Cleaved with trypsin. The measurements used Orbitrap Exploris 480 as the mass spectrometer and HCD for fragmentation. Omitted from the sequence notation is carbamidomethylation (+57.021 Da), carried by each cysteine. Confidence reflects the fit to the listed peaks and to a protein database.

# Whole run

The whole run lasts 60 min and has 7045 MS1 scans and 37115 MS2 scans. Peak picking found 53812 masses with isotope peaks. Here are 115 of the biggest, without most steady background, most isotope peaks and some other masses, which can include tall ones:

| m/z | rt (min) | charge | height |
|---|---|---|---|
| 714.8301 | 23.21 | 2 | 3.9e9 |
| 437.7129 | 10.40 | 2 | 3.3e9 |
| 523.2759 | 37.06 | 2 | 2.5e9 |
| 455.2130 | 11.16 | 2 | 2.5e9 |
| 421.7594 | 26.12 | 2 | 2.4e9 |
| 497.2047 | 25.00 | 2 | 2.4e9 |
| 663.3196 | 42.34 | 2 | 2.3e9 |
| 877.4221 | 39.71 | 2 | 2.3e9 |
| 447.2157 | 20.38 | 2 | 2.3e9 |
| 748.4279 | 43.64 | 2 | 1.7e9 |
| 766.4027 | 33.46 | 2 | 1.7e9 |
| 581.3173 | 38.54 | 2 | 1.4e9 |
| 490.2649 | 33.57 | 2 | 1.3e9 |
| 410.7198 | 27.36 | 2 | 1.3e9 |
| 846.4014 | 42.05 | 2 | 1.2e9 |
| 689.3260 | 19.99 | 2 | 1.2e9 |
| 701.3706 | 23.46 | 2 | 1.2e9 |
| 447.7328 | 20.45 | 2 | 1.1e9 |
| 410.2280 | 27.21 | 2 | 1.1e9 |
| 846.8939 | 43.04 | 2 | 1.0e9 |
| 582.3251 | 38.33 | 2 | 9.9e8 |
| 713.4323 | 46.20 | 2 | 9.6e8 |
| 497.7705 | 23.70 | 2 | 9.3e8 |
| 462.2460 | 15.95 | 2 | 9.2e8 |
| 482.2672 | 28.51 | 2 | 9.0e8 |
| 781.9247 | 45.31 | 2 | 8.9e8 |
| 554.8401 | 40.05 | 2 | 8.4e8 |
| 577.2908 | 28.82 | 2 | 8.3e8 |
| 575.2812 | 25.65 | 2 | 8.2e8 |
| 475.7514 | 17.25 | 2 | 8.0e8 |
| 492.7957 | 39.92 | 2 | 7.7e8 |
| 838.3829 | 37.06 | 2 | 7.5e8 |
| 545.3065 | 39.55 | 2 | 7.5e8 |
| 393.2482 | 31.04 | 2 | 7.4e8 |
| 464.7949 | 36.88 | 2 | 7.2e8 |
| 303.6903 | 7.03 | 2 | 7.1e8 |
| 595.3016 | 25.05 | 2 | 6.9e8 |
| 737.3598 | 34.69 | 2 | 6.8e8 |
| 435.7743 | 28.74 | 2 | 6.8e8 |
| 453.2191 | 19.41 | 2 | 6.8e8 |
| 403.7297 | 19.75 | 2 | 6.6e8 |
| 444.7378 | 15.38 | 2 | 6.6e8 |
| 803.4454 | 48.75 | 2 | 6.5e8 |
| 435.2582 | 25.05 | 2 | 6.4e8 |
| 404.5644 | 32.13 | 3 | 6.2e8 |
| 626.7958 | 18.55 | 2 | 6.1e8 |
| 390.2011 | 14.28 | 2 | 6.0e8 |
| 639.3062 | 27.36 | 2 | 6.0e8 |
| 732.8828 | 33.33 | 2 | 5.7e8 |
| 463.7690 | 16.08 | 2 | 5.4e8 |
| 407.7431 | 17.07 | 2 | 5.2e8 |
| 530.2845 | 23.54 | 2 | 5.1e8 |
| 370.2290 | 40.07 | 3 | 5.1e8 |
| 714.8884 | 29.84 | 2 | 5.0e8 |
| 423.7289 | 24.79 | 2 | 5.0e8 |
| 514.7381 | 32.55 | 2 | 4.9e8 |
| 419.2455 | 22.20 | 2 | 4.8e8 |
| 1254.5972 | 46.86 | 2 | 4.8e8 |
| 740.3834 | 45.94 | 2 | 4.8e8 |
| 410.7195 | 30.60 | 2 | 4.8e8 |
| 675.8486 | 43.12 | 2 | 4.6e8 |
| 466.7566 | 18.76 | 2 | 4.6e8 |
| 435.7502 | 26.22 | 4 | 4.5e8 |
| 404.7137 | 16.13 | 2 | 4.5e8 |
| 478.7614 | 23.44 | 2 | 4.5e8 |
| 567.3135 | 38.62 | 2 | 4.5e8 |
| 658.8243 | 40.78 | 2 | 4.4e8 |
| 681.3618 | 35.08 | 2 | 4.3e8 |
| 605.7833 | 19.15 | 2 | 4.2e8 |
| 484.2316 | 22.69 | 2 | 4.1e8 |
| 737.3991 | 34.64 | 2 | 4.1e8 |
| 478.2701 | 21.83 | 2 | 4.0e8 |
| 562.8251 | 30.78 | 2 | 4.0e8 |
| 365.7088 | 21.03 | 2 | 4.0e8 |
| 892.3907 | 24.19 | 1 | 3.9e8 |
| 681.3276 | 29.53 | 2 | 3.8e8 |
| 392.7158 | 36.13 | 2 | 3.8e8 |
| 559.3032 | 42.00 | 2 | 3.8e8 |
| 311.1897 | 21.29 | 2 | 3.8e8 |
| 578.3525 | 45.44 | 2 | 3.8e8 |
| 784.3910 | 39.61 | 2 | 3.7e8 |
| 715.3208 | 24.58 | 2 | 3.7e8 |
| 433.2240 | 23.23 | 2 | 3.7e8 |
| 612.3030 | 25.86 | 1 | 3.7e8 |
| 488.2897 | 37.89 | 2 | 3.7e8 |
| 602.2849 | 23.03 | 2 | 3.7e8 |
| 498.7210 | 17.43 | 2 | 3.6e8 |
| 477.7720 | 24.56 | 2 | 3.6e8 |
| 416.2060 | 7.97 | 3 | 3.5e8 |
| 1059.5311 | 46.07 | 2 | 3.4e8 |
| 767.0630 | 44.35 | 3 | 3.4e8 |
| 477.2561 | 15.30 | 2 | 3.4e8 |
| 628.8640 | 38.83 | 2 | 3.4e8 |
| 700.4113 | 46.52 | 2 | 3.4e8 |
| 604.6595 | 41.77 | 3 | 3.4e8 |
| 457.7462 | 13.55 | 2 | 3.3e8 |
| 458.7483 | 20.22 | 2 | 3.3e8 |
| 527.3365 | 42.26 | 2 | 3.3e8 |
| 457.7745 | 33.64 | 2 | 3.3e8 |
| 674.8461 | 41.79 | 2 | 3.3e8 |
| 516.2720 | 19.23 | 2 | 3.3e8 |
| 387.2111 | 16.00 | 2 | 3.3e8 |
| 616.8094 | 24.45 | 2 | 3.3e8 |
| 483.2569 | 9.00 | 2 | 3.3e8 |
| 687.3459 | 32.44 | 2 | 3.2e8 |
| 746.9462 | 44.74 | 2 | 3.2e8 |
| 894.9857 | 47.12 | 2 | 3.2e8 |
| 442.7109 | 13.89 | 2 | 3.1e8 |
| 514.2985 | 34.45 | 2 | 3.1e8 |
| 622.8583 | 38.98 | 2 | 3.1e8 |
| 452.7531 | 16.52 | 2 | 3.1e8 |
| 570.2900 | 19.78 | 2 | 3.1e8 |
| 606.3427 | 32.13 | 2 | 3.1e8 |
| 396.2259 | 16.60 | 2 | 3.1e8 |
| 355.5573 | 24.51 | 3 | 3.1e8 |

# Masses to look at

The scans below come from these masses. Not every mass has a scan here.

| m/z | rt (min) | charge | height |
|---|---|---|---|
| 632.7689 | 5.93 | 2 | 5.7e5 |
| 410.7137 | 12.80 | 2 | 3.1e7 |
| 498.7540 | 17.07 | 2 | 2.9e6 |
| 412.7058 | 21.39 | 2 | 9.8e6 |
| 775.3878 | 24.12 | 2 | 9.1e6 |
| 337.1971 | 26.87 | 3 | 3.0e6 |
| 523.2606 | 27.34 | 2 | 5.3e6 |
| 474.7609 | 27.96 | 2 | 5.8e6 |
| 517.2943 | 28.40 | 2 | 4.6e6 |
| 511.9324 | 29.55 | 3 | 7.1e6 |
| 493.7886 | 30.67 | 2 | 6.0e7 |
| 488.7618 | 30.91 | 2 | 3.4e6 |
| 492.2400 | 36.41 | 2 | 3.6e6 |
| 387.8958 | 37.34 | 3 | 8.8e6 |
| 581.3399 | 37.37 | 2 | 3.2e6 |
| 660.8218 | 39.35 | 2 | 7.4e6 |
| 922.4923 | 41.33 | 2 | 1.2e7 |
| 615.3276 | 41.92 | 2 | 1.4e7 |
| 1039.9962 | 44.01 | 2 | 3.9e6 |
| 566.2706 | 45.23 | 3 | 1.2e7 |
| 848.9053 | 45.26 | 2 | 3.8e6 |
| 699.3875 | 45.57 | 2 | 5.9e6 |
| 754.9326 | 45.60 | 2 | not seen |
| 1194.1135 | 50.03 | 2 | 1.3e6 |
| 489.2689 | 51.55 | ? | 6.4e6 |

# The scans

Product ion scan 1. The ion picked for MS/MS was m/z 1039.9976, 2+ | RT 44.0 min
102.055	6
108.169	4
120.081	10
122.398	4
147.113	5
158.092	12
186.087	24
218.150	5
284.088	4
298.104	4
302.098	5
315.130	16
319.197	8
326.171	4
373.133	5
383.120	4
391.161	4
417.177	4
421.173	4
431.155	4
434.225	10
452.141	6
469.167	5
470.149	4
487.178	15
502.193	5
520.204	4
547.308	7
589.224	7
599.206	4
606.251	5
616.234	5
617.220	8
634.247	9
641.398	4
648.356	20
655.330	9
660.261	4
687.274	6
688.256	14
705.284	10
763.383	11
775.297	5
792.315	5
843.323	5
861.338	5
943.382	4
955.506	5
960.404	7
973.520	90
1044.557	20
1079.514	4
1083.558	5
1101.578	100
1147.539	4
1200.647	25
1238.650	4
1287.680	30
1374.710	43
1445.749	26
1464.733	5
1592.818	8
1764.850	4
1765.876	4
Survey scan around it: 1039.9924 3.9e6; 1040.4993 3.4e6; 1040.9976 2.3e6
What each peak is:
- y_1 +K, 147.11
- y_2 +A, 218.15
- y_3 +T, 319.20
- y_4 +D, 434.23
- y_5 +L, 547.31
- y_6 +T, 648.36
- y_7 +D, 763.38
- y_9 +PL, 973.52
- y_10 +A, 1044.56
- y_11 +G, 1101.58
- y_12 +V, 1200.65
- y_13 +S, 1287.68
- y_14 +S, 1374.71
- y_15 +A, 1445.75
- y_16 +F, 1592.82
- y_18 +GD, 1764.85
- b_2 +NA, 186.09
- b_3 +E, 315.13
- b_5 +GD, 487.18
- b_6 +F, 634.25
- b_7 +A, 705.28
- b_8 +S, 792.32
- y_9-H2O, 955.51
- y_11-H2O, 1083.56
- b_3-NH3, 298.10
- b_5-H2O, 469.17
- b_5-NH3, 470.15
- b_6-H2O, 616.23
- b_6-NH3, 617.22
- b_7-H2O, 687.27
- b_7-NH3, 688.26
- b_9-H2O, 861.34
- b_10-H2O, 960.40
- a_2, 158.09
- a_6, 606.25
- EGD-H2O internal, 284.09
- EGD internal, 302.10
- PLD internal, 326.17
- AEGD internal, 373.13
- GDFA internal, 391.16
- DFAS internal, 421.17
- PLDTLD internal, 655.33
- imm. E, 102.06
- imm. F, 120.08
Peptide: NAEGDFASSVGAPLDTLDTAK
Match probability: 99%

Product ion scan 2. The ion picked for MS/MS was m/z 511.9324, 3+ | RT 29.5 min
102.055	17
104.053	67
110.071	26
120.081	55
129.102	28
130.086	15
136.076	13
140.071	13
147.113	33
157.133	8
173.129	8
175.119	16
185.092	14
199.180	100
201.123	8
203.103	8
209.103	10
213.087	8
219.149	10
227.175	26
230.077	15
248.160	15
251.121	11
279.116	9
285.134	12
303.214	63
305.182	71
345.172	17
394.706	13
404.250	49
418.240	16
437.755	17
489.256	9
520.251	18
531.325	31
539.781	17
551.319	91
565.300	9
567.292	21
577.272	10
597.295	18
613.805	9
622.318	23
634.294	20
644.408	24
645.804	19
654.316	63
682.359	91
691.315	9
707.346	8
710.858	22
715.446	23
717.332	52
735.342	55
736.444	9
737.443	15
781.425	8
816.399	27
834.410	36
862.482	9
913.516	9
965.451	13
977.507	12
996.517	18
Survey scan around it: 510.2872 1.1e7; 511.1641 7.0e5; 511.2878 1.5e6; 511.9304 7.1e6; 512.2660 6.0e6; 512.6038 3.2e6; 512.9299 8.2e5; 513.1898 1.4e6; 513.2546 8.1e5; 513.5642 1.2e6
What each peak is:
- y_1 +K, 147.11
- y_2 +T, 248.16
- y_3 +G, 305.18
- y_4 +V, 404.25
- y_5 +F, 551.32
- y_6 +M, 682.36
- y_7 +V, 781.43
- y_10 +GGT, 996.52
- y_11++ +H, 567.29
- y_1-H2O, 129.10
- y_1-NH3, 130.09
- b_2-H2O, 213.09
- b_5-H2O, 520.25
- b_6-H2O, 577.27
- b_7-H2O, 634.29
- b_8-H2O, 735.34
- b_9-H2O, 834.41
- b_10-H2O, 965.45
- a_1, 102.06
- a_2, 203.10
- TV-CO internal, 173.13
- TV internal, 201.12
- AH internal, 209.10
- MF-CO internal, 251.12
- MF internal, 279.12
- imm. M, 104.05
- imm. H, 110.07
- imm. F, 120.08
Peptide: ETVAHGGTVMFVGTK
Match probability: 90%

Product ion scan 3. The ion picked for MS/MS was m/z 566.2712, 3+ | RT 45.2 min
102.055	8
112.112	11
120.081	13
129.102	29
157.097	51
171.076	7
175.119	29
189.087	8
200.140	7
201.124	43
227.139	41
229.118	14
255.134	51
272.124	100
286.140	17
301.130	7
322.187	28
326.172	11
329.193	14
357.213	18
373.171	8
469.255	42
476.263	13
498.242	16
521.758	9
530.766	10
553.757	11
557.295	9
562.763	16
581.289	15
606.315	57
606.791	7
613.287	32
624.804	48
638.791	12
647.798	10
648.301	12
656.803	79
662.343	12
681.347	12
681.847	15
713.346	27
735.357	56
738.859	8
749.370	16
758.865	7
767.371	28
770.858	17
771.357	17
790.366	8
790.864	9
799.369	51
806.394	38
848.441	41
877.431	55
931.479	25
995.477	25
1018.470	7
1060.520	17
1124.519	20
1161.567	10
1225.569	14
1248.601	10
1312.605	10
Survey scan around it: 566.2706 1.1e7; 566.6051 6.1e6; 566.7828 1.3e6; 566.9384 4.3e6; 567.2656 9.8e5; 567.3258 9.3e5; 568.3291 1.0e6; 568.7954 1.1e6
What each peak is:
- y_1 +R, 175.12
- y_2 +F, 322.19
- y_3 +F, 469.26
- y_4 +H, 606.32
- y_5 +E, 735.36
- y_6 +I, 848.44
- y_7 +M[Oxidation], 995.48
- y_7++, 498.24
- y_8 +E, 1124.52
- y_8++, 562.76
- y_9 +T, 1225.57
- y_9++, 613.29
- y_10 +S, 1312.61
- y_10++, 656.80
- y_11++ +L, 713.35
- y_12++ +D, 770.86
- y_13++ +G, 799.37
- b_2 +VG, 157.10
- b_3 +D, 272.12
- y_7-CH4SO, 931.48
- y_8-CH4SO, 1060.52
- y_8-CH4SO++, 530.77
- y_8-H2O++, 553.76
- y_9-CH4SO, 1161.57
- y_9-CH4SO++, 581.29
- y_10-CH4SO, 1248.60
- y_10-CH4SO++, 624.80
- y_10-H2O++, 647.80
- y_11-CH4SO++, 681.35
- y_12-CH4SO++, 738.86
- y_13-CH4SO++, 767.37
- y_13-H2O++, 790.37
- a_2, 129.10
- ST-H2O internal, 171.08
- ST internal, 189.09
- LS internal, 201.12
- DL internal, 229.12
- GDL internal, 286.14
- GDLS internal, 373.17
- imm. E, 102.06
- imm. F, 120.08
- y_10-H2O++ isotope, 648.30
- y_11-CH4SO++ isotope, 681.85
- y_12++ isotope, 771.36
- y_13-H2O++ isotope, 790.86
Peptide: VGDLSTEM[Oxidation]IEHFFR
Match probability: 99%

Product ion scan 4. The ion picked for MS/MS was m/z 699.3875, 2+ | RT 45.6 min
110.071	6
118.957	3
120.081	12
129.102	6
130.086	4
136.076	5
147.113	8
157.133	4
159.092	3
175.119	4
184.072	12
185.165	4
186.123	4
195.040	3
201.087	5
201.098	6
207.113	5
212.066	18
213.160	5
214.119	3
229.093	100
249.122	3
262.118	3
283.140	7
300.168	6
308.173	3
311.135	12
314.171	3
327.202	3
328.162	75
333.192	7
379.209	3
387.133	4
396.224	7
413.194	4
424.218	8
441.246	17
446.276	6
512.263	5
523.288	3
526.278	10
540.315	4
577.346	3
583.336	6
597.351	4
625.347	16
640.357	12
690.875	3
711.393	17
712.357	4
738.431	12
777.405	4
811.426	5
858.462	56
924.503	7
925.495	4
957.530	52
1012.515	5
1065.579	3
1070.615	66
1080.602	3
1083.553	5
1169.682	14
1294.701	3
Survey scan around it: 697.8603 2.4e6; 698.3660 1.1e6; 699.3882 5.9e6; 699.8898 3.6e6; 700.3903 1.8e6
What each peak is:
- y_1 +K, 147.11
- y_2 +W, 333.19
- y_3 +L, 446.28
- y_4 +H, 583.34
- y_5 +G, 640.36
- y_6 +A, 711.39
- y_7 +F, 858.46
- y_8 +V, 957.53
- y_9 +L, 1070.62
- y_10 +V, 1169.68
- b_2 +NN, 229.09
- b_3 +V, 328.16
- b_4 +L, 441.25
- b_5 +V, 540.32
- b_10, 1065.58
- y_1-H2O, 129.10
- y_1-NH3, 130.09
- b_2-NH3, 212.07
- b_3-NH3, 311.14
- b_4-NH3, 424.22
- b_5-NH3, 523.29
- a_2, 201.10
- a_3, 300.17
- precursor-NH3++, 690.88
- VL-CO internal, 185.17
- NV-CO internal, 186.12
- VL internal, 213.16
- NV internal, 214.12
- GHL internal, 308.17
- NVL internal, 327.20
- AGHL internal, 379.21
- FAGH internal, 413.19
- imm. H, 110.07
- imm. F, 120.08
- imm. W, 159.09
Peptide: NNVLVFAGHLWK
Match probability: 99%

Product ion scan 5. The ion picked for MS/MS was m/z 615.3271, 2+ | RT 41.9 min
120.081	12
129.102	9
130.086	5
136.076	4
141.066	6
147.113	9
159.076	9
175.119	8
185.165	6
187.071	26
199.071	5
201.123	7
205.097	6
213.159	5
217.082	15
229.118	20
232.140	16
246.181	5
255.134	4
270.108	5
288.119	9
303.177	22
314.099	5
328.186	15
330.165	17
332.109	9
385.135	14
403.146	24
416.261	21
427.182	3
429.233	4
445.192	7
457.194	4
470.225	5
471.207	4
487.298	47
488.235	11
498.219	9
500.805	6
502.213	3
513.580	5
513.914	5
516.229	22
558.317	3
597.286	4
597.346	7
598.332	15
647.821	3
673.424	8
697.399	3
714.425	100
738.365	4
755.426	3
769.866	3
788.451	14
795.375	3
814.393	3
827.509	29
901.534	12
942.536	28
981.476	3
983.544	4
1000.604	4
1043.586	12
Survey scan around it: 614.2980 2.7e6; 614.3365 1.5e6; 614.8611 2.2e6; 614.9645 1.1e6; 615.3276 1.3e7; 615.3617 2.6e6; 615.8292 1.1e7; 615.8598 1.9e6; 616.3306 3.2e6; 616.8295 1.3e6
What each peak is:
- y_1 +R, 175.12
- y_2 +G, 232.14
- y_3 +A, 303.18
- y_4 +L, 416.26
- y_5 +A, 487.30
- y_7 +VQ, 714.43
- y_8 +L, 827.51
- y_9 +D, 942.54
- y_10 +T, 1043.59
- b_2 +AD, 187.07
- b_3 +T, 288.12
- b_4 +D, 403.15
- b_5 +L, 516.23
- b_8 +VQA, 814.39
- y_6-NH3, 598.33
- y_7-NH3, 697.40
- b_3-H2O, 270.11
- b_4-H2O, 385.14
- b_5-H2O, 498.22
- b_6-H2O, 597.29
- a_2, 159.08
- a_5, 488.24
- LV-CO internal, 185.17
- DT-H2O internal, 199.07
- DL-CO internal, 201.12
- LV internal, 213.16
- DT internal, 217.08
- DL internal, 229.12
- DTD-H2O internal, 314.10
- DLV internal, 328.19
- TDL internal, 330.17
- DTD internal, 332.11
- TDLV internal, 429.23
- DTDL internal, 445.19
Peptide: ADTDLVQALAGR
Match probability: 99%

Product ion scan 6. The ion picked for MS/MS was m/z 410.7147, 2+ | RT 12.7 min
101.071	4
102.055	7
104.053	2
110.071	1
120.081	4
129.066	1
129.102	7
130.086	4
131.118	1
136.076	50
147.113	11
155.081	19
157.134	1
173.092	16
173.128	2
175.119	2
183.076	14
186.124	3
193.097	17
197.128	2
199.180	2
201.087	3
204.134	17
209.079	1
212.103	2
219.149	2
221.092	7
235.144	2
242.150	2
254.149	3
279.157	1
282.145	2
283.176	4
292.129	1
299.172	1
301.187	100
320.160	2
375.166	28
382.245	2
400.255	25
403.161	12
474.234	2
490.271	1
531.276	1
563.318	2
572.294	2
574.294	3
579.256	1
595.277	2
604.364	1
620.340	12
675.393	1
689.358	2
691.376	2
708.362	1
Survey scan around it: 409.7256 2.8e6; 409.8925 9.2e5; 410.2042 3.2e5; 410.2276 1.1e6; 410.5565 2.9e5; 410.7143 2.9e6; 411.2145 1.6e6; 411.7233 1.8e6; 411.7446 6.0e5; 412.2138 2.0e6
What each peak is:
- y_1 +K, 147.11
- y_2 +G, 204.13
- y_3 +P, 301.19
- y_4 +V, 400.26
- y_5 +Y, 563.32
- y_6 +G, 620.34
- y_7 +A, 691.38
- b_2 +EA, 201.09
- y_1-H2O, 129.10
- y_1-NH3, 130.09
- y_2-H2O, 186.12
- y_3-H2O, 283.18
- y_4-H2O, 382.25
- b_2-H2O, 183.08
- b_4-H2O, 403.16
- a_1, 102.06
- a_2, 173.09
- AG-CO internal, 101.07
- AG internal, 129.07
- PG internal, 155.08
- GY-CO internal, 193.10
- VP internal, 197.13
- GY internal, 221.09
- VPG internal, 254.15
- AGY internal, 292.13
- GYV internal, 320.16
- imm. Y, 136.08
Peptide: EAGYVPGK
Match probability: 99%

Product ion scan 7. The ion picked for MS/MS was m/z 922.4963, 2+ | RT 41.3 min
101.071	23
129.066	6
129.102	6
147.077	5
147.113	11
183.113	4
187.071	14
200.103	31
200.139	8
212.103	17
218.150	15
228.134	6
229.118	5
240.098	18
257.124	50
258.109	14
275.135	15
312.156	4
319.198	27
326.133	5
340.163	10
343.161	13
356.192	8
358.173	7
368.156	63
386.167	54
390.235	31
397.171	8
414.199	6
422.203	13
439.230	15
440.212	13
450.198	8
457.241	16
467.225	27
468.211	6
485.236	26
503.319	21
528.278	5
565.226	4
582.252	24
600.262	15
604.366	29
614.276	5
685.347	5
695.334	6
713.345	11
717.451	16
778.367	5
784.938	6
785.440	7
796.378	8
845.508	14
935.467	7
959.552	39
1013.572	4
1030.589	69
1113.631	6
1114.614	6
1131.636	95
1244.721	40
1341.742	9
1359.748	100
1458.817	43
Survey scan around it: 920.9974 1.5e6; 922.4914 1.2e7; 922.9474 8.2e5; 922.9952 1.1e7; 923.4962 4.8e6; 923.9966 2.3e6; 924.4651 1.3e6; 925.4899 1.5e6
What each peak is:
- y_1 +K, 147.11
- y_2 +A, 218.15
- y_3 +T, 319.20
- y_4 +A, 390.24
- y_5 +L, 503.32
- y_6 +T, 604.37
- y_7 +L, 717.45
- y_8 +Q, 845.51
- y_9 +N, 959.55
- y_10 +A, 1030.59
- y_11 +T, 1131.64
- y_12 +L, 1244.72
- y_13 +D, 1359.75
- y_14 +V, 1458.82
- b_2 +EG, 187.07
- b_3 +A, 258.11
- b_4 +Q, 386.17
- b_5 +V, 485.24
- b_6 +D, 600.26
- b_7 +L, 713.35
- y_1-H2O, 129.10
- y_2-H2O, 200.14
- y_10-NH3, 1013.57
- y_11-H2O, 1113.63
- y_11-NH3, 1114.61
- y_13-H2O, 1341.74
- y_15-H2O++, 784.94
- b_3-H2O, 240.10
- b_4-H2O, 368.16
- b_5-H2O, 467.23
- b_5-NH3, 468.21
- b_6-H2O, 582.25
- b_7-H2O, 695.33
- b_8-H2O, 796.38
- a_4, 358.17
- a_5, 457.24
- a_7, 685.35
- GA internal, 129.07
- AQ internal, 200.10
- QV internal, 228.13
- DL internal, 229.12
- GAQ internal, 257.12
- QVD internal, 343.16
- NQL internal, 356.19
- AQVD internal, 414.20
- imm. Q, 101.07
- y_15-H2O++ isotope, 785.44
Peptide: EGAQVDLTANQLTLATAK
Match probability: 90%

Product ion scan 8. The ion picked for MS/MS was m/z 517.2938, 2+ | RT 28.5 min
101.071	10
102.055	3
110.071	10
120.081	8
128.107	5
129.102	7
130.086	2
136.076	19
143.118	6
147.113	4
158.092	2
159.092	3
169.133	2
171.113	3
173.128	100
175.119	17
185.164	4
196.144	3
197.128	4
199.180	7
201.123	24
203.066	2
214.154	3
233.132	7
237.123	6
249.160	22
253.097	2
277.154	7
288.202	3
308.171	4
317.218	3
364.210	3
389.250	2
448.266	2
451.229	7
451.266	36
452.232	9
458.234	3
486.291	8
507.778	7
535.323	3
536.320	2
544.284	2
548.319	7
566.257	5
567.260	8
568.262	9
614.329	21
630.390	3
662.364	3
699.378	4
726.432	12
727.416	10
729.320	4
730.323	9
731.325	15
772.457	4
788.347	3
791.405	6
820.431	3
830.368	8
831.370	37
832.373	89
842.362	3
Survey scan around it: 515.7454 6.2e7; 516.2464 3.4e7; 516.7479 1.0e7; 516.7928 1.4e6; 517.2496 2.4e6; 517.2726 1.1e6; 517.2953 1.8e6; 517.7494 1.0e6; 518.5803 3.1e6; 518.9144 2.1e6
What each peak is: nothing assigned
Peptide: not identified

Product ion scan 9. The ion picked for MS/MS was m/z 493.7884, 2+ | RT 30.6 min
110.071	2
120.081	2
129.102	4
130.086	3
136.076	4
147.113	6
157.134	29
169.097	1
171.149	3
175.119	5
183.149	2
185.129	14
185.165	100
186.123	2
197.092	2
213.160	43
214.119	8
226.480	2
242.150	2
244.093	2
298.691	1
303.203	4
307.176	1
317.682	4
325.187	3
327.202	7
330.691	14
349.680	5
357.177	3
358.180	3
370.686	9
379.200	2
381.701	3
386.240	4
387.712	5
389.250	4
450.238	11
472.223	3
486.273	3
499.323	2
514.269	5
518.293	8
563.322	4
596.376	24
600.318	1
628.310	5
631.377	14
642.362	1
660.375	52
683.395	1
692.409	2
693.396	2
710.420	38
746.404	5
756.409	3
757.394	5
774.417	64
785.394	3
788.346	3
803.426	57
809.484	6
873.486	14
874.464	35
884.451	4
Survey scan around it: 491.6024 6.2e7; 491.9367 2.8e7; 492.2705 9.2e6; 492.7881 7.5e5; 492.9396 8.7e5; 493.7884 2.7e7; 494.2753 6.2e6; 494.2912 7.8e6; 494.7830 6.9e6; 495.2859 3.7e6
What each peak is:
- y_1 +K, 147.11
- y_3 +GV, 303.20
- y_4 +M[Oxidation], 450.24
- y_5 +I, 563.32
- y_6 +P, 660.38
- y_6++, 330.69
- y_7 +N, 774.42
- y_7++, 387.71
- y_8 +V, 873.49
- b_2 +IV, 213.16
- b_3 +N, 327.20
- y_1-H2O, 129.10
- y_1-NH3, 130.09
- y_4-CH4SO, 386.24
- y_5-CH4SO, 499.32
- y_6-CH4SO, 596.38
- y_6-CH4SO++, 298.69
- y_7-CH4SO, 710.42
- y_7-NH3, 757.39
- y_7-NH3++, 379.20
- y_8-CH4SO, 809.48
- a_2, 185.17
- VN-CO internal, 186.12
- VN internal, 214.12
- NPI internal, 325.19
- PIM[Oxidation] internal, 358.18
- NPIM[Oxidation] internal, 472.22
- PIM[Oxidation]GV internal, 514.27
Peptide: IVNPIM[Oxidation]GVK
Match probability: 99%
Likely co-fragmented peptide: LAGDLETLR (2+), giving y_1 175.12, b_2 185.13, b_3 242.15, b_4 357.18, y_3 389.25, y_4 518.29, y_5 631.38, y_6 746.40, y_7 803.43, y_8 874.46

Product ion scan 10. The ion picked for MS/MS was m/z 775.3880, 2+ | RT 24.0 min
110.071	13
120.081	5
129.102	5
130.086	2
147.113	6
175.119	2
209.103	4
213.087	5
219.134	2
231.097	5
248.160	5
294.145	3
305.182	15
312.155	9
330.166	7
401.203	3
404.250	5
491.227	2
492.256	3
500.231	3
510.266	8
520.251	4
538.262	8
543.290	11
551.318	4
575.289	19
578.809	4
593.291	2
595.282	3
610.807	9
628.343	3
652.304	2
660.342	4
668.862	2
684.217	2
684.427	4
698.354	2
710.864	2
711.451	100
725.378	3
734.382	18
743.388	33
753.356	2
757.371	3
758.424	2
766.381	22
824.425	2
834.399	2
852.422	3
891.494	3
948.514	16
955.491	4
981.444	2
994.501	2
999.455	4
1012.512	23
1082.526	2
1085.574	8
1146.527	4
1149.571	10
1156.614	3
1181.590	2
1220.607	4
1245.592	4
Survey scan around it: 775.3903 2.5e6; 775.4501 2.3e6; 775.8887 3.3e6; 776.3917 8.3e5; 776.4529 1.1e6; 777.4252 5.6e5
Relative to scan 2, the neutral mass is about 15.99 Da heavier. Recurring here: that scan's y_1, y_2, y_3, y_4 and y_5. Shifted by that mass, divided by the ion's charge: that scan's y_6 to 698.35, y_10 to 1012.51, y_11++ to 575.29.
What each peak is:
- y_1 +K, 147.11
- y_2 +T, 248.16
- y_3 +G, 305.18
- y_4 +V, 404.25
- y_5 +F, 551.32
- y_6 +M[Oxidation], 698.35
- y_9 +GTV, 955.49
- y_10 +G, 1012.51
- y_11 +H, 1149.57
- y_11++, 575.29
- y_12 +A, 1220.61
- y_12++, 610.81
- y_13++ +V, 660.34
- y_14++ +T, 710.86
- b_2 +ET, 231.10
- b_3 +V, 330.17
- b_4 +A, 401.20
- b_5 +H, 538.26
- b_6 +G, 595.28
- b_7 +G, 652.30
- b_8 +T, 753.36
- b_9 +V, 852.42
- b_10 +M[Oxidation], 999.46
- b_10++, 500.23
- b_11 +F, 1146.53
- b_12 +V, 1245.59
- y_1-H2O, 129.10
- y_1-NH3, 130.09
- y_9-CH4SO, 891.49
- y_10-CH4SO, 948.51
- y_10-H2O, 994.50
- y_11-CH4SO, 1085.57
- y_11-CH4SO++, 543.29
- y_12-CH4SO, 1156.61
- y_12-CH4SO++, 578.81
- y_13-CH4SO++, 628.34
- b_2-H2O, 213.09
- b_3-H2O, 312.16
- b_5-H2O, 520.25
- b_10-H2O, 981.44
- b_10-H2O++, 491.23
- b_11-CH4SO, 1082.53
- b_12-CH4SO, 1181.59
- a_5, 510.27
- a_9, 824.43
- precursor-CH4SO++, 743.39
- precursor-H2O++, 766.38
- AH internal, 209.10
- imm. H, 110.07
- imm. F, 120.08
Peptide: ETVAHGGTVM[Oxidation]FVGTK
Match probability: 99%

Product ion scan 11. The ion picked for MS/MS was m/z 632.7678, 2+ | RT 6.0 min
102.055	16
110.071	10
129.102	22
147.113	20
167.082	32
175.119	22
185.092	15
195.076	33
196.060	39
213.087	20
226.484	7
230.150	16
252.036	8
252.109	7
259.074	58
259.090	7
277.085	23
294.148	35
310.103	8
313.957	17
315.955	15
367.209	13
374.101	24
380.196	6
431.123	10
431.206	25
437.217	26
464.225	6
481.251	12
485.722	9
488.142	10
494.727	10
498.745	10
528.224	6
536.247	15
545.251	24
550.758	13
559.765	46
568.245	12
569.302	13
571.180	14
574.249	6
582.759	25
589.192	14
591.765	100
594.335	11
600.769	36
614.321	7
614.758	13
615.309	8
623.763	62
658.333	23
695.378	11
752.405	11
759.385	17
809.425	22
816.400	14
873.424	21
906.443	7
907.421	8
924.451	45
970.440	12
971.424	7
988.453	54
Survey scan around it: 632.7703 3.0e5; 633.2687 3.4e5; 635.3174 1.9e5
What each peak is:
- y_1 +K, 147.11
- y_2 +M[Oxidation], 294.15
- y_3 +H, 431.21
- y_4 +N, 545.25
- y_5 +L, 658.33
- y_6 +T, 759.39
- y_6++, 380.20
- y_7 +G, 816.40
- y_8 +G, 873.42
- y_8++, 437.22
- y_9 +D, 988.45
- y_9++, 494.73
- y_10++ +M[Oxidation], 568.25
- b_2 +EM[Oxidation], 277.09
- y_1-H2O, 129.10
- y_2-CH4SO, 230.15
- y_3-CH4SO, 367.21
- y_4-CH4SO, 481.25
- y_4-NH3, 528.22
- y_5-CH4SO, 594.34
- y_7-CH4SO, 752.41
- y_8-CH4SO, 809.43
- y_9-CH4SO, 924.45
- y_9-H2O, 970.44
- y_9-NH3, 971.42
- y_9-H2O++, 485.72
- y_10-CH4SO++, 536.25
- b_2-CH4SO, 213.09
- b_2-H2O, 259.07
- b_3-H2O, 374.10
- b_4-H2O, 431.12
- b_5-H2O, 488.14
- b_6-H2O, 589.19
- a_1, 102.06
- precursor-CH4SO++, 600.77
- precursor-H2O++, 623.76
- NH internal, 252.11
- imm. H, 110.07
Peptide: EM[Oxidation]DGGTLNHM[Oxidation]K
Match probability: 99%

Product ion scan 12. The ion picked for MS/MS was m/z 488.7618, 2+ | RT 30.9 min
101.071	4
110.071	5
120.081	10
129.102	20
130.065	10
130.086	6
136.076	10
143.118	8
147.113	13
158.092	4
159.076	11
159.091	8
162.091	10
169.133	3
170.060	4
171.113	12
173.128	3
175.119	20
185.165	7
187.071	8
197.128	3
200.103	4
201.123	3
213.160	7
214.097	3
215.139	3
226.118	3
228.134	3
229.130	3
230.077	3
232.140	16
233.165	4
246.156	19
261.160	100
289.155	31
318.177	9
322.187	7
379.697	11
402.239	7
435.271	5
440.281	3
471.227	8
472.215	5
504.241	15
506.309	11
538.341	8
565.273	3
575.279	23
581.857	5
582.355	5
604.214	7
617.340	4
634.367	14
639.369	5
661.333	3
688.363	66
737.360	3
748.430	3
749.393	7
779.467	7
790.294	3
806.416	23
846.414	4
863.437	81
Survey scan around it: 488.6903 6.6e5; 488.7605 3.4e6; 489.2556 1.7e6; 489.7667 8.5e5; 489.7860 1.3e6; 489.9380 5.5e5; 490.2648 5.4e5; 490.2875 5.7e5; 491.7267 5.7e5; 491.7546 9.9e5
What each peak is:
- y_1 +R, 175.12
- y_2 +F, 322.19
- y_3 +L, 435.27
- y_4 +A, 506.31
- y_5 +Q, 634.37
- y_6 +D, 749.39
- y_7 +G, 806.42
- y_8 +G, 863.44
- b_2 +LG, 171.11
- b_3 +G, 228.13
- y_1-NH3, 158.09
- y_5-NH3, 617.34
- y_8-NH3, 846.41
- a_2, 143.12
- GGD internal, 230.08
- imm. Q, 101.07
- imm. F, 120.08
Peptide: LGGDQALFR
Match probability: 99%

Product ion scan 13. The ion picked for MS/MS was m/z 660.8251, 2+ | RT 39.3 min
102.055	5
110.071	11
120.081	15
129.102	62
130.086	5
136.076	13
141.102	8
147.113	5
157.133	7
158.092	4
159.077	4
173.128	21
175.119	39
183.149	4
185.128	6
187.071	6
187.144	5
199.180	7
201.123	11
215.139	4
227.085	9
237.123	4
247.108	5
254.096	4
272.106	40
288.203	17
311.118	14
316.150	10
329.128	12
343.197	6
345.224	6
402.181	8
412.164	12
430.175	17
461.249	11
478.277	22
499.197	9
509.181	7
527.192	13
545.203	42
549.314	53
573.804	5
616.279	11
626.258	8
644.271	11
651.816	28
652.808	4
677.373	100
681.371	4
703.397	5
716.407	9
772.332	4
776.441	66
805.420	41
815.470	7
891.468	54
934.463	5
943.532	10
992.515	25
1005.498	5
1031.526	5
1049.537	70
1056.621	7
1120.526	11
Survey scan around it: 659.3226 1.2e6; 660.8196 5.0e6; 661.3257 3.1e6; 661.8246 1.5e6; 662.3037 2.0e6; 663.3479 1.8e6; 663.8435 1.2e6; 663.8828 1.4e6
What each peak is:
- y_1 +R, 175.12
- y_2 +L, 288.20
- y_3 +G, 345.22
- y_7, 805.42
- y_8 +E, 934.46
- y_9 +A, 1005.50
- y_10 +D, 1120.53
- b_2 +SL, 201.12
- b_3 +D, 316.15
- y_1-NH3, 158.09
- a_2, 173.13
- precursor-H2O++, 651.82
- imm. E, 102.06
- imm. F, 120.08
Peptide: SLDAEPTFDGLR
Match probability: 99%

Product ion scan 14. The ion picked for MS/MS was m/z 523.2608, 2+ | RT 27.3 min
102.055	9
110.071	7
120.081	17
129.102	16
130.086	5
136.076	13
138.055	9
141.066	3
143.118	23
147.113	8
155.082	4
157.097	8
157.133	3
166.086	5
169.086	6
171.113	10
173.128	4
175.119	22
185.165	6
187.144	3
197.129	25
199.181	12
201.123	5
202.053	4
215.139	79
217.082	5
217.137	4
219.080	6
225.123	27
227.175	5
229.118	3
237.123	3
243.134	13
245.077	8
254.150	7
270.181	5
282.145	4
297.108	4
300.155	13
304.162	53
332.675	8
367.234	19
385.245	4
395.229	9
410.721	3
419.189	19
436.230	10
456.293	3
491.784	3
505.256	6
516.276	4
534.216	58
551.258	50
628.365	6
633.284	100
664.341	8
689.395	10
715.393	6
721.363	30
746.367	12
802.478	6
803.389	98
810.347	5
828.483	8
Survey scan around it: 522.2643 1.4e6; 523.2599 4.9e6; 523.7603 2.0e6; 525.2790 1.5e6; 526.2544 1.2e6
What each peak is:
- y_1 +R, 175.12
- y_2 +E, 304.16
- y_3 +D, 419.19
- y_4 +D, 534.22
- y_5 +V, 633.28
- y_6 +L, 746.37
- y_7 +G, 803.39
- b_2 +EL, 243.13
- b_3 +G, 300.16
- b_2-H2O, 225.12
- b_3-H2O, 282.15
- b_4-H2O, 395.23
- a_1, 102.06
- a_2, 215.14
- LG-CO internal, 143.12
- LG internal, 171.11
- DE-CO internal, 217.08
- DE internal, 245.08
- GLV internal, 270.18
Peptide: ELGLVDDER
Match probability: 99%

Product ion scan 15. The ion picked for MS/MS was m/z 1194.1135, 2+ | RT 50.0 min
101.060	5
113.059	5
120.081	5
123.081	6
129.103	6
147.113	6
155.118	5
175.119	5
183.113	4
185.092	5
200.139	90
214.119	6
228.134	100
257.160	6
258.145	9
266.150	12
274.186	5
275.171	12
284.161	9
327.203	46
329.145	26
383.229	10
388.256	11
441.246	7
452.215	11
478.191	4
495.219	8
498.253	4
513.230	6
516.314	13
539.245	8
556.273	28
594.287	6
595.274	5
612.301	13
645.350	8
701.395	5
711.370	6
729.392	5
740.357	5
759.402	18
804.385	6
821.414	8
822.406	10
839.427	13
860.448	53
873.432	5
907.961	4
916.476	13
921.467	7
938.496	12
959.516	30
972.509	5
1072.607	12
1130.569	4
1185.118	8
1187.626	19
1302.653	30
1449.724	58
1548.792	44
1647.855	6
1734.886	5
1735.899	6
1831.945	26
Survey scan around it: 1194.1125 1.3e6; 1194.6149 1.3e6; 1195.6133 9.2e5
What each peak is:
- y_1 +K, 147.11
- y_2 +Q, 275.17
- y_3 +I, 388.26
- y_4 +Q, 516.31
- y_5 +E, 645.35
- y_6 +N, 759.40
- y_7 +T, 860.45
- y_8 +V, 959.52
- y_9 +I, 1072.61
- y_10 +D, 1187.63
- y_11 +D, 1302.65
- y_12 +F, 1449.72
- y_13 +V, 1548.79
- y_14 +V, 1647.86
- y_15 +S, 1734.89
- y_16 +P, 1831.95
- y_16++, 916.48
- b_2 +NI, 228.13
- b_3 +V, 327.20
- b_4 +N, 441.25
- b_5 +D, 556.27
- b_7 +PS, 740.36
- b_8 +V, 839.43
- b_9 +V, 938.50
- y_1-H2O, 129.10
- y_2-H2O, 257.16
- y_2-NH3, 258.15
- y_16-NH3++, 907.96
- b_5-NH3, 539.25
- b_8-H2O, 821.41
- b_8-NH3, 822.41
- b_9-NH3, 921.47
- a_2, 200.14
- PS internal, 185.09
- VN internal, 214.12
- PSV-H2O internal, 266.15
- PSV internal, 284.16
- VND internal, 329.15
- PSVV internal, 383.23
- imm. F, 120.08
- y_15 isotope, 1735.90
Peptide: NIVNDPSVVFDDIVTNEQIQK
Match probability: 99%

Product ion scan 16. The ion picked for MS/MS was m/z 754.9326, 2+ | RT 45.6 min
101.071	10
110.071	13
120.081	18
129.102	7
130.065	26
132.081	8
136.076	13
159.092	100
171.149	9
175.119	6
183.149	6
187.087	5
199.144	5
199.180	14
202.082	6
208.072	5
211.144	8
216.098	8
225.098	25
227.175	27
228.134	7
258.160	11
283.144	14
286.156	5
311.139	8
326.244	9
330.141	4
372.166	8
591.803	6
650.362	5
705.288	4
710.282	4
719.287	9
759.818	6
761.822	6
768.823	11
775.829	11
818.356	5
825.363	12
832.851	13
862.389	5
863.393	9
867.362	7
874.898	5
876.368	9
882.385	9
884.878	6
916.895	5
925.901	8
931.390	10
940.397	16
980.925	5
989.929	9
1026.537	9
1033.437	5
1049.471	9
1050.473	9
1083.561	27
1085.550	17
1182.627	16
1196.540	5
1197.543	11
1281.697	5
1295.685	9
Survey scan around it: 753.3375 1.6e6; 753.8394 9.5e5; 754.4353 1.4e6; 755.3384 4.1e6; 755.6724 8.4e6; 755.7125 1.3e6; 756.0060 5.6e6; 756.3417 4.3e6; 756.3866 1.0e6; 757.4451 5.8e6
What each peak is:
- y_1 +R, 175.12
- y_6, 650.36
- y_10, 1026.54
- y_11 +G, 1083.56
- y_12 +V, 1182.63
- y_13 +V, 1281.70
- b_2 +IL, 227.18
- b_3 +V, 326.24
- a_2, 199.18
- imm. Y, 136.08
Peptide: ILVVGGGYVGLYAAR isolated at M+1
Match probability: 90%

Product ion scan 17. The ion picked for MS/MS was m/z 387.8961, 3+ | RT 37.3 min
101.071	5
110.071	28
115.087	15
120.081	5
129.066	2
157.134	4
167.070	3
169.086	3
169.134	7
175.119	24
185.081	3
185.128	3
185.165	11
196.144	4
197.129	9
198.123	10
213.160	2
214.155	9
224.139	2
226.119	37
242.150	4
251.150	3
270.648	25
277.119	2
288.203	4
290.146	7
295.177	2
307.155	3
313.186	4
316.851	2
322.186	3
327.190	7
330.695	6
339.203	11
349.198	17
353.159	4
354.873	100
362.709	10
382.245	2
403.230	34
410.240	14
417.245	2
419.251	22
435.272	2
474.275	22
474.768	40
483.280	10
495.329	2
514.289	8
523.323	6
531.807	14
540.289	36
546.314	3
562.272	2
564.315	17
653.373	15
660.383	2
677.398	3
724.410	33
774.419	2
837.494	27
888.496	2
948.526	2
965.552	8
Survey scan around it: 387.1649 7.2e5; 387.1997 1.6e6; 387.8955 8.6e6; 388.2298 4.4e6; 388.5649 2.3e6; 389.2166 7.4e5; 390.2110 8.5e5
What each peak is:
- y_1 +R, 175.12
- y_2 +D, 290.15
- y_3 +L, 403.23
- y_4 +H, 540.29
- y_4++, 270.65
- y_5 +I, 653.37
- y_5++, 327.19
- y_6 +A, 724.41
- y_6++, 362.71
- y_7 +L, 837.49
- y_7++, 419.25
- y_8 +Q, 965.55
- y_8++, 483.28
- y_9++ +P, 531.81
- y_9+++, 354.87
- b_2 +VP, 197.13
- y_8-NH3, 948.53
- y_8-H2O++, 474.28
- y_8-NH3++, 474.77
- a_2, 169.13
- LA-CO internal, 157.13
- LA internal, 185.13
- PQ-CO internal, 198.12
- QL-CO internal, 214.16
- PQ internal, 226.12
- QL internal, 242.15
- IH internal, 251.15
- QLA internal, 313.19
- AIH internal, 322.19
- PQL internal, 339.20
- PQLA internal, 410.24
- LAIH internal, 435.27
- PQLAI internal, 523.32
- PQLAIH internal, 660.38
- imm. Q, 101.07
- imm. H, 110.07
Peptide: VPQLAIHLDR
Match probability: 99%

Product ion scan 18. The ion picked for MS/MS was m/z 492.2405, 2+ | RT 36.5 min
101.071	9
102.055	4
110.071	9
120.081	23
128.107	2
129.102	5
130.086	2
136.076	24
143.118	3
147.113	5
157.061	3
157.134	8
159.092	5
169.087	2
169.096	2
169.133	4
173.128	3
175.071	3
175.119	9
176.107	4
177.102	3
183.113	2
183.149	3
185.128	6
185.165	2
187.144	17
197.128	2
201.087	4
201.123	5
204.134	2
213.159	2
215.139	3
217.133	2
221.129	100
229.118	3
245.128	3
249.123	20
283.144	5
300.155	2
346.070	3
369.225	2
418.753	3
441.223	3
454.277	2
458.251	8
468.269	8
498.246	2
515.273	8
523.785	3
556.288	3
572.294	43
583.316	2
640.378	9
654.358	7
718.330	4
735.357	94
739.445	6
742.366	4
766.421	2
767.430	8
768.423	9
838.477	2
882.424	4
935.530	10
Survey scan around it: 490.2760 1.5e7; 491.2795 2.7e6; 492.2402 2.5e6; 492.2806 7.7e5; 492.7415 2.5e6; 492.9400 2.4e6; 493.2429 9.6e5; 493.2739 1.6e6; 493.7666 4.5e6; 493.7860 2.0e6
What each peak is:
- y_1 +R, 175.12
- y_3 +PW, 458.25
- y_4 +G, 515.27
- y_5 +G, 572.29
- y_6 +Y, 735.36
- y_7 +F, 882.42
- b_2 +TF, 249.12
- y_3-NH3, 441.22
- y_4-NH3, 498.25
- y_6-NH3, 718.33
- a_2, 221.13
- imm. F, 120.08
- imm. Y, 136.08
- imm. W, 159.09
Peptide: TFYGGPWR
Match probability: 99%
Likely co-fragmented peptide: LAEVEPALAEVAHK (3+), giving y_1 147.11, b_2 185.13, y_4 454.28, y_5 583.32, y_6 654.36, y_8 838.48, y_9 935.53

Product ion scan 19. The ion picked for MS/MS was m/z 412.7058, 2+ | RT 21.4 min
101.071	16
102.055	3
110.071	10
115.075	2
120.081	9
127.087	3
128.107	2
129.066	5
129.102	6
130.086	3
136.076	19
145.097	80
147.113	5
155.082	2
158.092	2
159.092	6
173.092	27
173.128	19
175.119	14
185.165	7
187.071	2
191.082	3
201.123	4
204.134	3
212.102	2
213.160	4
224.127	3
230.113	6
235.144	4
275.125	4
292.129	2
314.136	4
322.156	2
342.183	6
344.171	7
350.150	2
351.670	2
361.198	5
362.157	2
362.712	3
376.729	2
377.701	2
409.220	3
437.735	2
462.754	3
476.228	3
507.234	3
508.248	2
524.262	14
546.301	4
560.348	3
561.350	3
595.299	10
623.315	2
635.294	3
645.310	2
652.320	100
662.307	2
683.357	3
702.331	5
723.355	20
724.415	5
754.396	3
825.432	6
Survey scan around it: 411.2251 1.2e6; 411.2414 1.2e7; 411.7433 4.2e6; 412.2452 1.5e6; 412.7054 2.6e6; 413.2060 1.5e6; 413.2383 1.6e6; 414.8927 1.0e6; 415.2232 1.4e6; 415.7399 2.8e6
What each peak is:
- y_1 +R, 175.12
- y_2 +W, 361.20
- y_3 +Y, 524.26
- y_4 +A, 595.30
- y_5 +G, 652.32
- y_6 +A, 723.36
- b_2 +TA, 173.09
- b_3 +G, 230.11
- y_1-NH3, 158.09
- y_2-NH3, 344.17
- y_3-NH3, 507.23
- y_5-NH3, 635.29
- b_2-H2O, 155.08
- b_3-H2O, 212.10
- a_2, 145.10
- AG-CO internal, 101.07
- AG internal, 129.07
- GAY internal, 292.13
- YW-CO internal, 322.16
- YW internal, 350.15
- imm. Y, 136.08
- imm. W, 159.09
Peptide: TAGAYWR
Match probability: 99%
Likely co-fragmented peptide: TVLVAAHGNSLR (3+), giving b_2 201.12, y_5 546.30, y_6 683.36, y_7 754.40, y_8 825.43

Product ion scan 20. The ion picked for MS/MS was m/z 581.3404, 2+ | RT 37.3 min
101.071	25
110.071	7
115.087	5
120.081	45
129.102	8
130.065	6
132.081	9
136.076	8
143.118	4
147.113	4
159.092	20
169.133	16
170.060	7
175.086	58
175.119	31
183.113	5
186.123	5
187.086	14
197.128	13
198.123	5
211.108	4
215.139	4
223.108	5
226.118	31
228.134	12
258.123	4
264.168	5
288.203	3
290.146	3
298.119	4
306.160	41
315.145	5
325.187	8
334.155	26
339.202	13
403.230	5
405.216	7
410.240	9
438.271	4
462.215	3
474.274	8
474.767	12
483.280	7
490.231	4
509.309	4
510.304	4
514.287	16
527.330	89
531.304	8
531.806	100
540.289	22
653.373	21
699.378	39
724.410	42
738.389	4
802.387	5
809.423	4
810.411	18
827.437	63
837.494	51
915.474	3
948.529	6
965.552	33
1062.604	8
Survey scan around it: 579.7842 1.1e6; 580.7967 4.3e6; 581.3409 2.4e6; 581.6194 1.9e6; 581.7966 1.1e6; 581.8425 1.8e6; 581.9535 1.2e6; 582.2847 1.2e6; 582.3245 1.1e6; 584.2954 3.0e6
The same neutral mass as scan 17, at another charge and at about the same time. Shared peaks include scan 17's y_3, y_4, y_5, y_6, y_7, y_8, y_8++ and y_9++.
What each peak is:
- y_1 +R, 175.12
- y_2 +D, 290.15
- y_3 +L, 403.23
- y_4 +H, 540.29
- y_5 +I, 653.37
- y_6 +A, 724.41
- y_7 +L, 837.49
- y_8 +Q, 965.55
- y_8++, 483.28
- y_9 +P, 1062.60
- y_9++, 531.81
- b_2 +VP, 197.13
- b_3 +Q, 325.19
- b_4 +L, 438.27
- b_5 +A, 509.31
- y_8-NH3, 948.53
- y_8-H2O++, 474.27
- y_8-NH3++, 474.77
- a_2, 169.13
- PQL internal, 339.20
- PQLA internal, 410.24
- imm. Q, 101.07
- imm. H, 110.07
Peptide: VPQLAIHLDR
Match probability: 99%

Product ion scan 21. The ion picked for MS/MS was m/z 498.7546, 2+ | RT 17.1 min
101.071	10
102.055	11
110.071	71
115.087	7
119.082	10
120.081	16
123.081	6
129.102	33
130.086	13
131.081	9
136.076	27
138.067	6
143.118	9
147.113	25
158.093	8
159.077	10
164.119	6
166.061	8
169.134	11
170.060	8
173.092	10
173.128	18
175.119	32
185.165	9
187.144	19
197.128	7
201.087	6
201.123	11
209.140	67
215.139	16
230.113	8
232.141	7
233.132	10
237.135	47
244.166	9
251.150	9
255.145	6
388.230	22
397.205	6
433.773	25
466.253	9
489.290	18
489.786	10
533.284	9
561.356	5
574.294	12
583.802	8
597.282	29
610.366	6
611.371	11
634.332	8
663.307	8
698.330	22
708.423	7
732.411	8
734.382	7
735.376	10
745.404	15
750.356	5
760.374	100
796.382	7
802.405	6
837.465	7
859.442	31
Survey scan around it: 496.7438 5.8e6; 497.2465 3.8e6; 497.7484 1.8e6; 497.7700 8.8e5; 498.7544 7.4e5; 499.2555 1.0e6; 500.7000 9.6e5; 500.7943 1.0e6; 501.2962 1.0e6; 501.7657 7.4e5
What each peak is:
- y_1 +R, 175.12
- y_4 +GGV, 388.23
- y_6 +AD, 574.29
- y_7 +W, 760.37
- y_8 +V, 859.44
- b_2 +HV, 237.14
- y_1-NH3, 158.09
- a_2, 209.14
- imm. H, 110.07
Peptide: HVWADGGVR
Match probability: 99%

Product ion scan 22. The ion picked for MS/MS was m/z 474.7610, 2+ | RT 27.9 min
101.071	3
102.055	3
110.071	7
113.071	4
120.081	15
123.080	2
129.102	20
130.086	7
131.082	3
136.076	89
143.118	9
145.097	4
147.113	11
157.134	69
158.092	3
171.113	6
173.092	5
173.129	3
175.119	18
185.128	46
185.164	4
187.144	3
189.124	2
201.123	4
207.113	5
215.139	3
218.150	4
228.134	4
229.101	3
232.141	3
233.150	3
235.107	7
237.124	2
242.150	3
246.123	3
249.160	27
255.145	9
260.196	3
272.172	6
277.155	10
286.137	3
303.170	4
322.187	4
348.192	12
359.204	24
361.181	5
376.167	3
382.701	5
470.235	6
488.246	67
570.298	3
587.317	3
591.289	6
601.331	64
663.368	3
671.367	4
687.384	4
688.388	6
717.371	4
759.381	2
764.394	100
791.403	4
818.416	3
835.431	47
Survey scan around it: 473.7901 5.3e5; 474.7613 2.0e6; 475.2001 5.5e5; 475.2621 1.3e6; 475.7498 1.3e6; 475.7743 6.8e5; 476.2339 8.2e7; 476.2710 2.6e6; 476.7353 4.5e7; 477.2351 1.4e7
What each peak is:
- y_1 +R, 175.12
- y_2 +P, 272.17
- y_3 +S, 359.20
- y_4 +E, 488.25
- y_5 +L, 601.33
- y_6 +Y, 764.39
- y_6++, 382.70
- y_7 +A, 835.43
- b_2 +LA, 185.13
- b_3 +Y, 348.19
- y_1-NH3, 158.09
- y_2-NH3, 255.15
- y_4-H2O, 470.24
- a_2, 157.13
- AY-CO internal, 207.11
- AY internal, 235.11
- YL-CO internal, 249.16
- YL internal, 277.16
- imm. E, 102.06
- imm. Y, 136.08
Peptide: LAYLESPR
Match probability: 99%

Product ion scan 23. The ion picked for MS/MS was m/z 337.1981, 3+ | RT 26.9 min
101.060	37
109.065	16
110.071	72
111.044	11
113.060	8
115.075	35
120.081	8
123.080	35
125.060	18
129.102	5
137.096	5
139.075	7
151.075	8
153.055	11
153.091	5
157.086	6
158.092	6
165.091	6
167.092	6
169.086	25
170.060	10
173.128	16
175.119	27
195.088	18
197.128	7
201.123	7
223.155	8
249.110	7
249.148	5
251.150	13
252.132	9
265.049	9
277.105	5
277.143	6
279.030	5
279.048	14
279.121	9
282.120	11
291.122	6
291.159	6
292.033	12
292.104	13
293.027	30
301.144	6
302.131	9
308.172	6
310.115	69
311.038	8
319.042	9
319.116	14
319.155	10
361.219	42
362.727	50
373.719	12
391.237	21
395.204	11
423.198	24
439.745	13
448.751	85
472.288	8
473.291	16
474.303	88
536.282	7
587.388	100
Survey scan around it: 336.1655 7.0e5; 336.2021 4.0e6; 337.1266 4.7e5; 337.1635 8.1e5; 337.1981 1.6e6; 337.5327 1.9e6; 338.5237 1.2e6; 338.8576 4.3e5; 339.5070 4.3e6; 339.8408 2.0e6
What each peak is:
- y_1 +R, 175.12
- y_3 +SV, 361.22
- y_4 +I, 474.30
- y_5 +L, 587.39
- y_6++ +H, 362.73
- y_7++ +G, 391.24
- y_8++ +D, 448.75
- b_4, 423.20
- b_5 +L, 536.28
- y_1-NH3, 158.09
- y_8-H2O++, 439.75
- a_2, 201.12
- a_4, 395.20
- GH-CO internal, 167.09
- GH internal, 195.09
- HL-CO internal, 223.16
- HL internal, 251.15
- GHL internal, 308.17
- DGH internal, 310.12
- imm. H, 110.07
Peptide: IDGHLISVR
Match probability: 99%

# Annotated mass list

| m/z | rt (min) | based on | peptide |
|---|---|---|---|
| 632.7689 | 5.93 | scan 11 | EM[Oxidation]DGGTLNHM[Oxidation]K |
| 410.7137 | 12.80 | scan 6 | EAGYVPGK |
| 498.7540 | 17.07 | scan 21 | HVWADGGVR |
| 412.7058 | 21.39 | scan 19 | TAGAYWR |
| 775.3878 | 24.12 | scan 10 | ETVAHGGTVM[Oxidation]FVGTK |
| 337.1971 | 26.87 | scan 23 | IDGHLISVR |
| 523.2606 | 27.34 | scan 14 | ELGLVDDER |
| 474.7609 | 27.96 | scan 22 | LAYLESPR |
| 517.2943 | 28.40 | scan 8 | unassigned |
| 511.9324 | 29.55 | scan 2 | ETVAHGGTVMFVGTK |
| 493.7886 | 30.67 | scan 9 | IVNPIM[Oxidation]GVK |
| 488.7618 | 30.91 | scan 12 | LGGDQALFR |
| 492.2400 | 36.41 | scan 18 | TFYGGPWR |
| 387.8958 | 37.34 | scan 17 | VPQLAIHLDR |
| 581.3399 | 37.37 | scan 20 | VPQLAIHLDR |
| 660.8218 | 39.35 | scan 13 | SLDAEPTFDGLR |
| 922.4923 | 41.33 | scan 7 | EGAQVDLTANQLTLATAK |
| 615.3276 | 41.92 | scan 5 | ADTDLVQALAGR |
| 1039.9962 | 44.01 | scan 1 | NAEGDFASSVGAPLDTLDTAK |
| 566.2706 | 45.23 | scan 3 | VGDLSTEM[Oxidation]IEHFFR |
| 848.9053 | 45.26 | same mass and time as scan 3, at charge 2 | VGDLSTEM[Oxidation]IEHFFR |
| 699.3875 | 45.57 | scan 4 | NNVLVFAGHLWK |
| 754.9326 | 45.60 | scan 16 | ILVVGGGYVGLYAAR isolated at M+1 |
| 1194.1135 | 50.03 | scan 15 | NIVNDPSVVFDDIVTNEQIQK |
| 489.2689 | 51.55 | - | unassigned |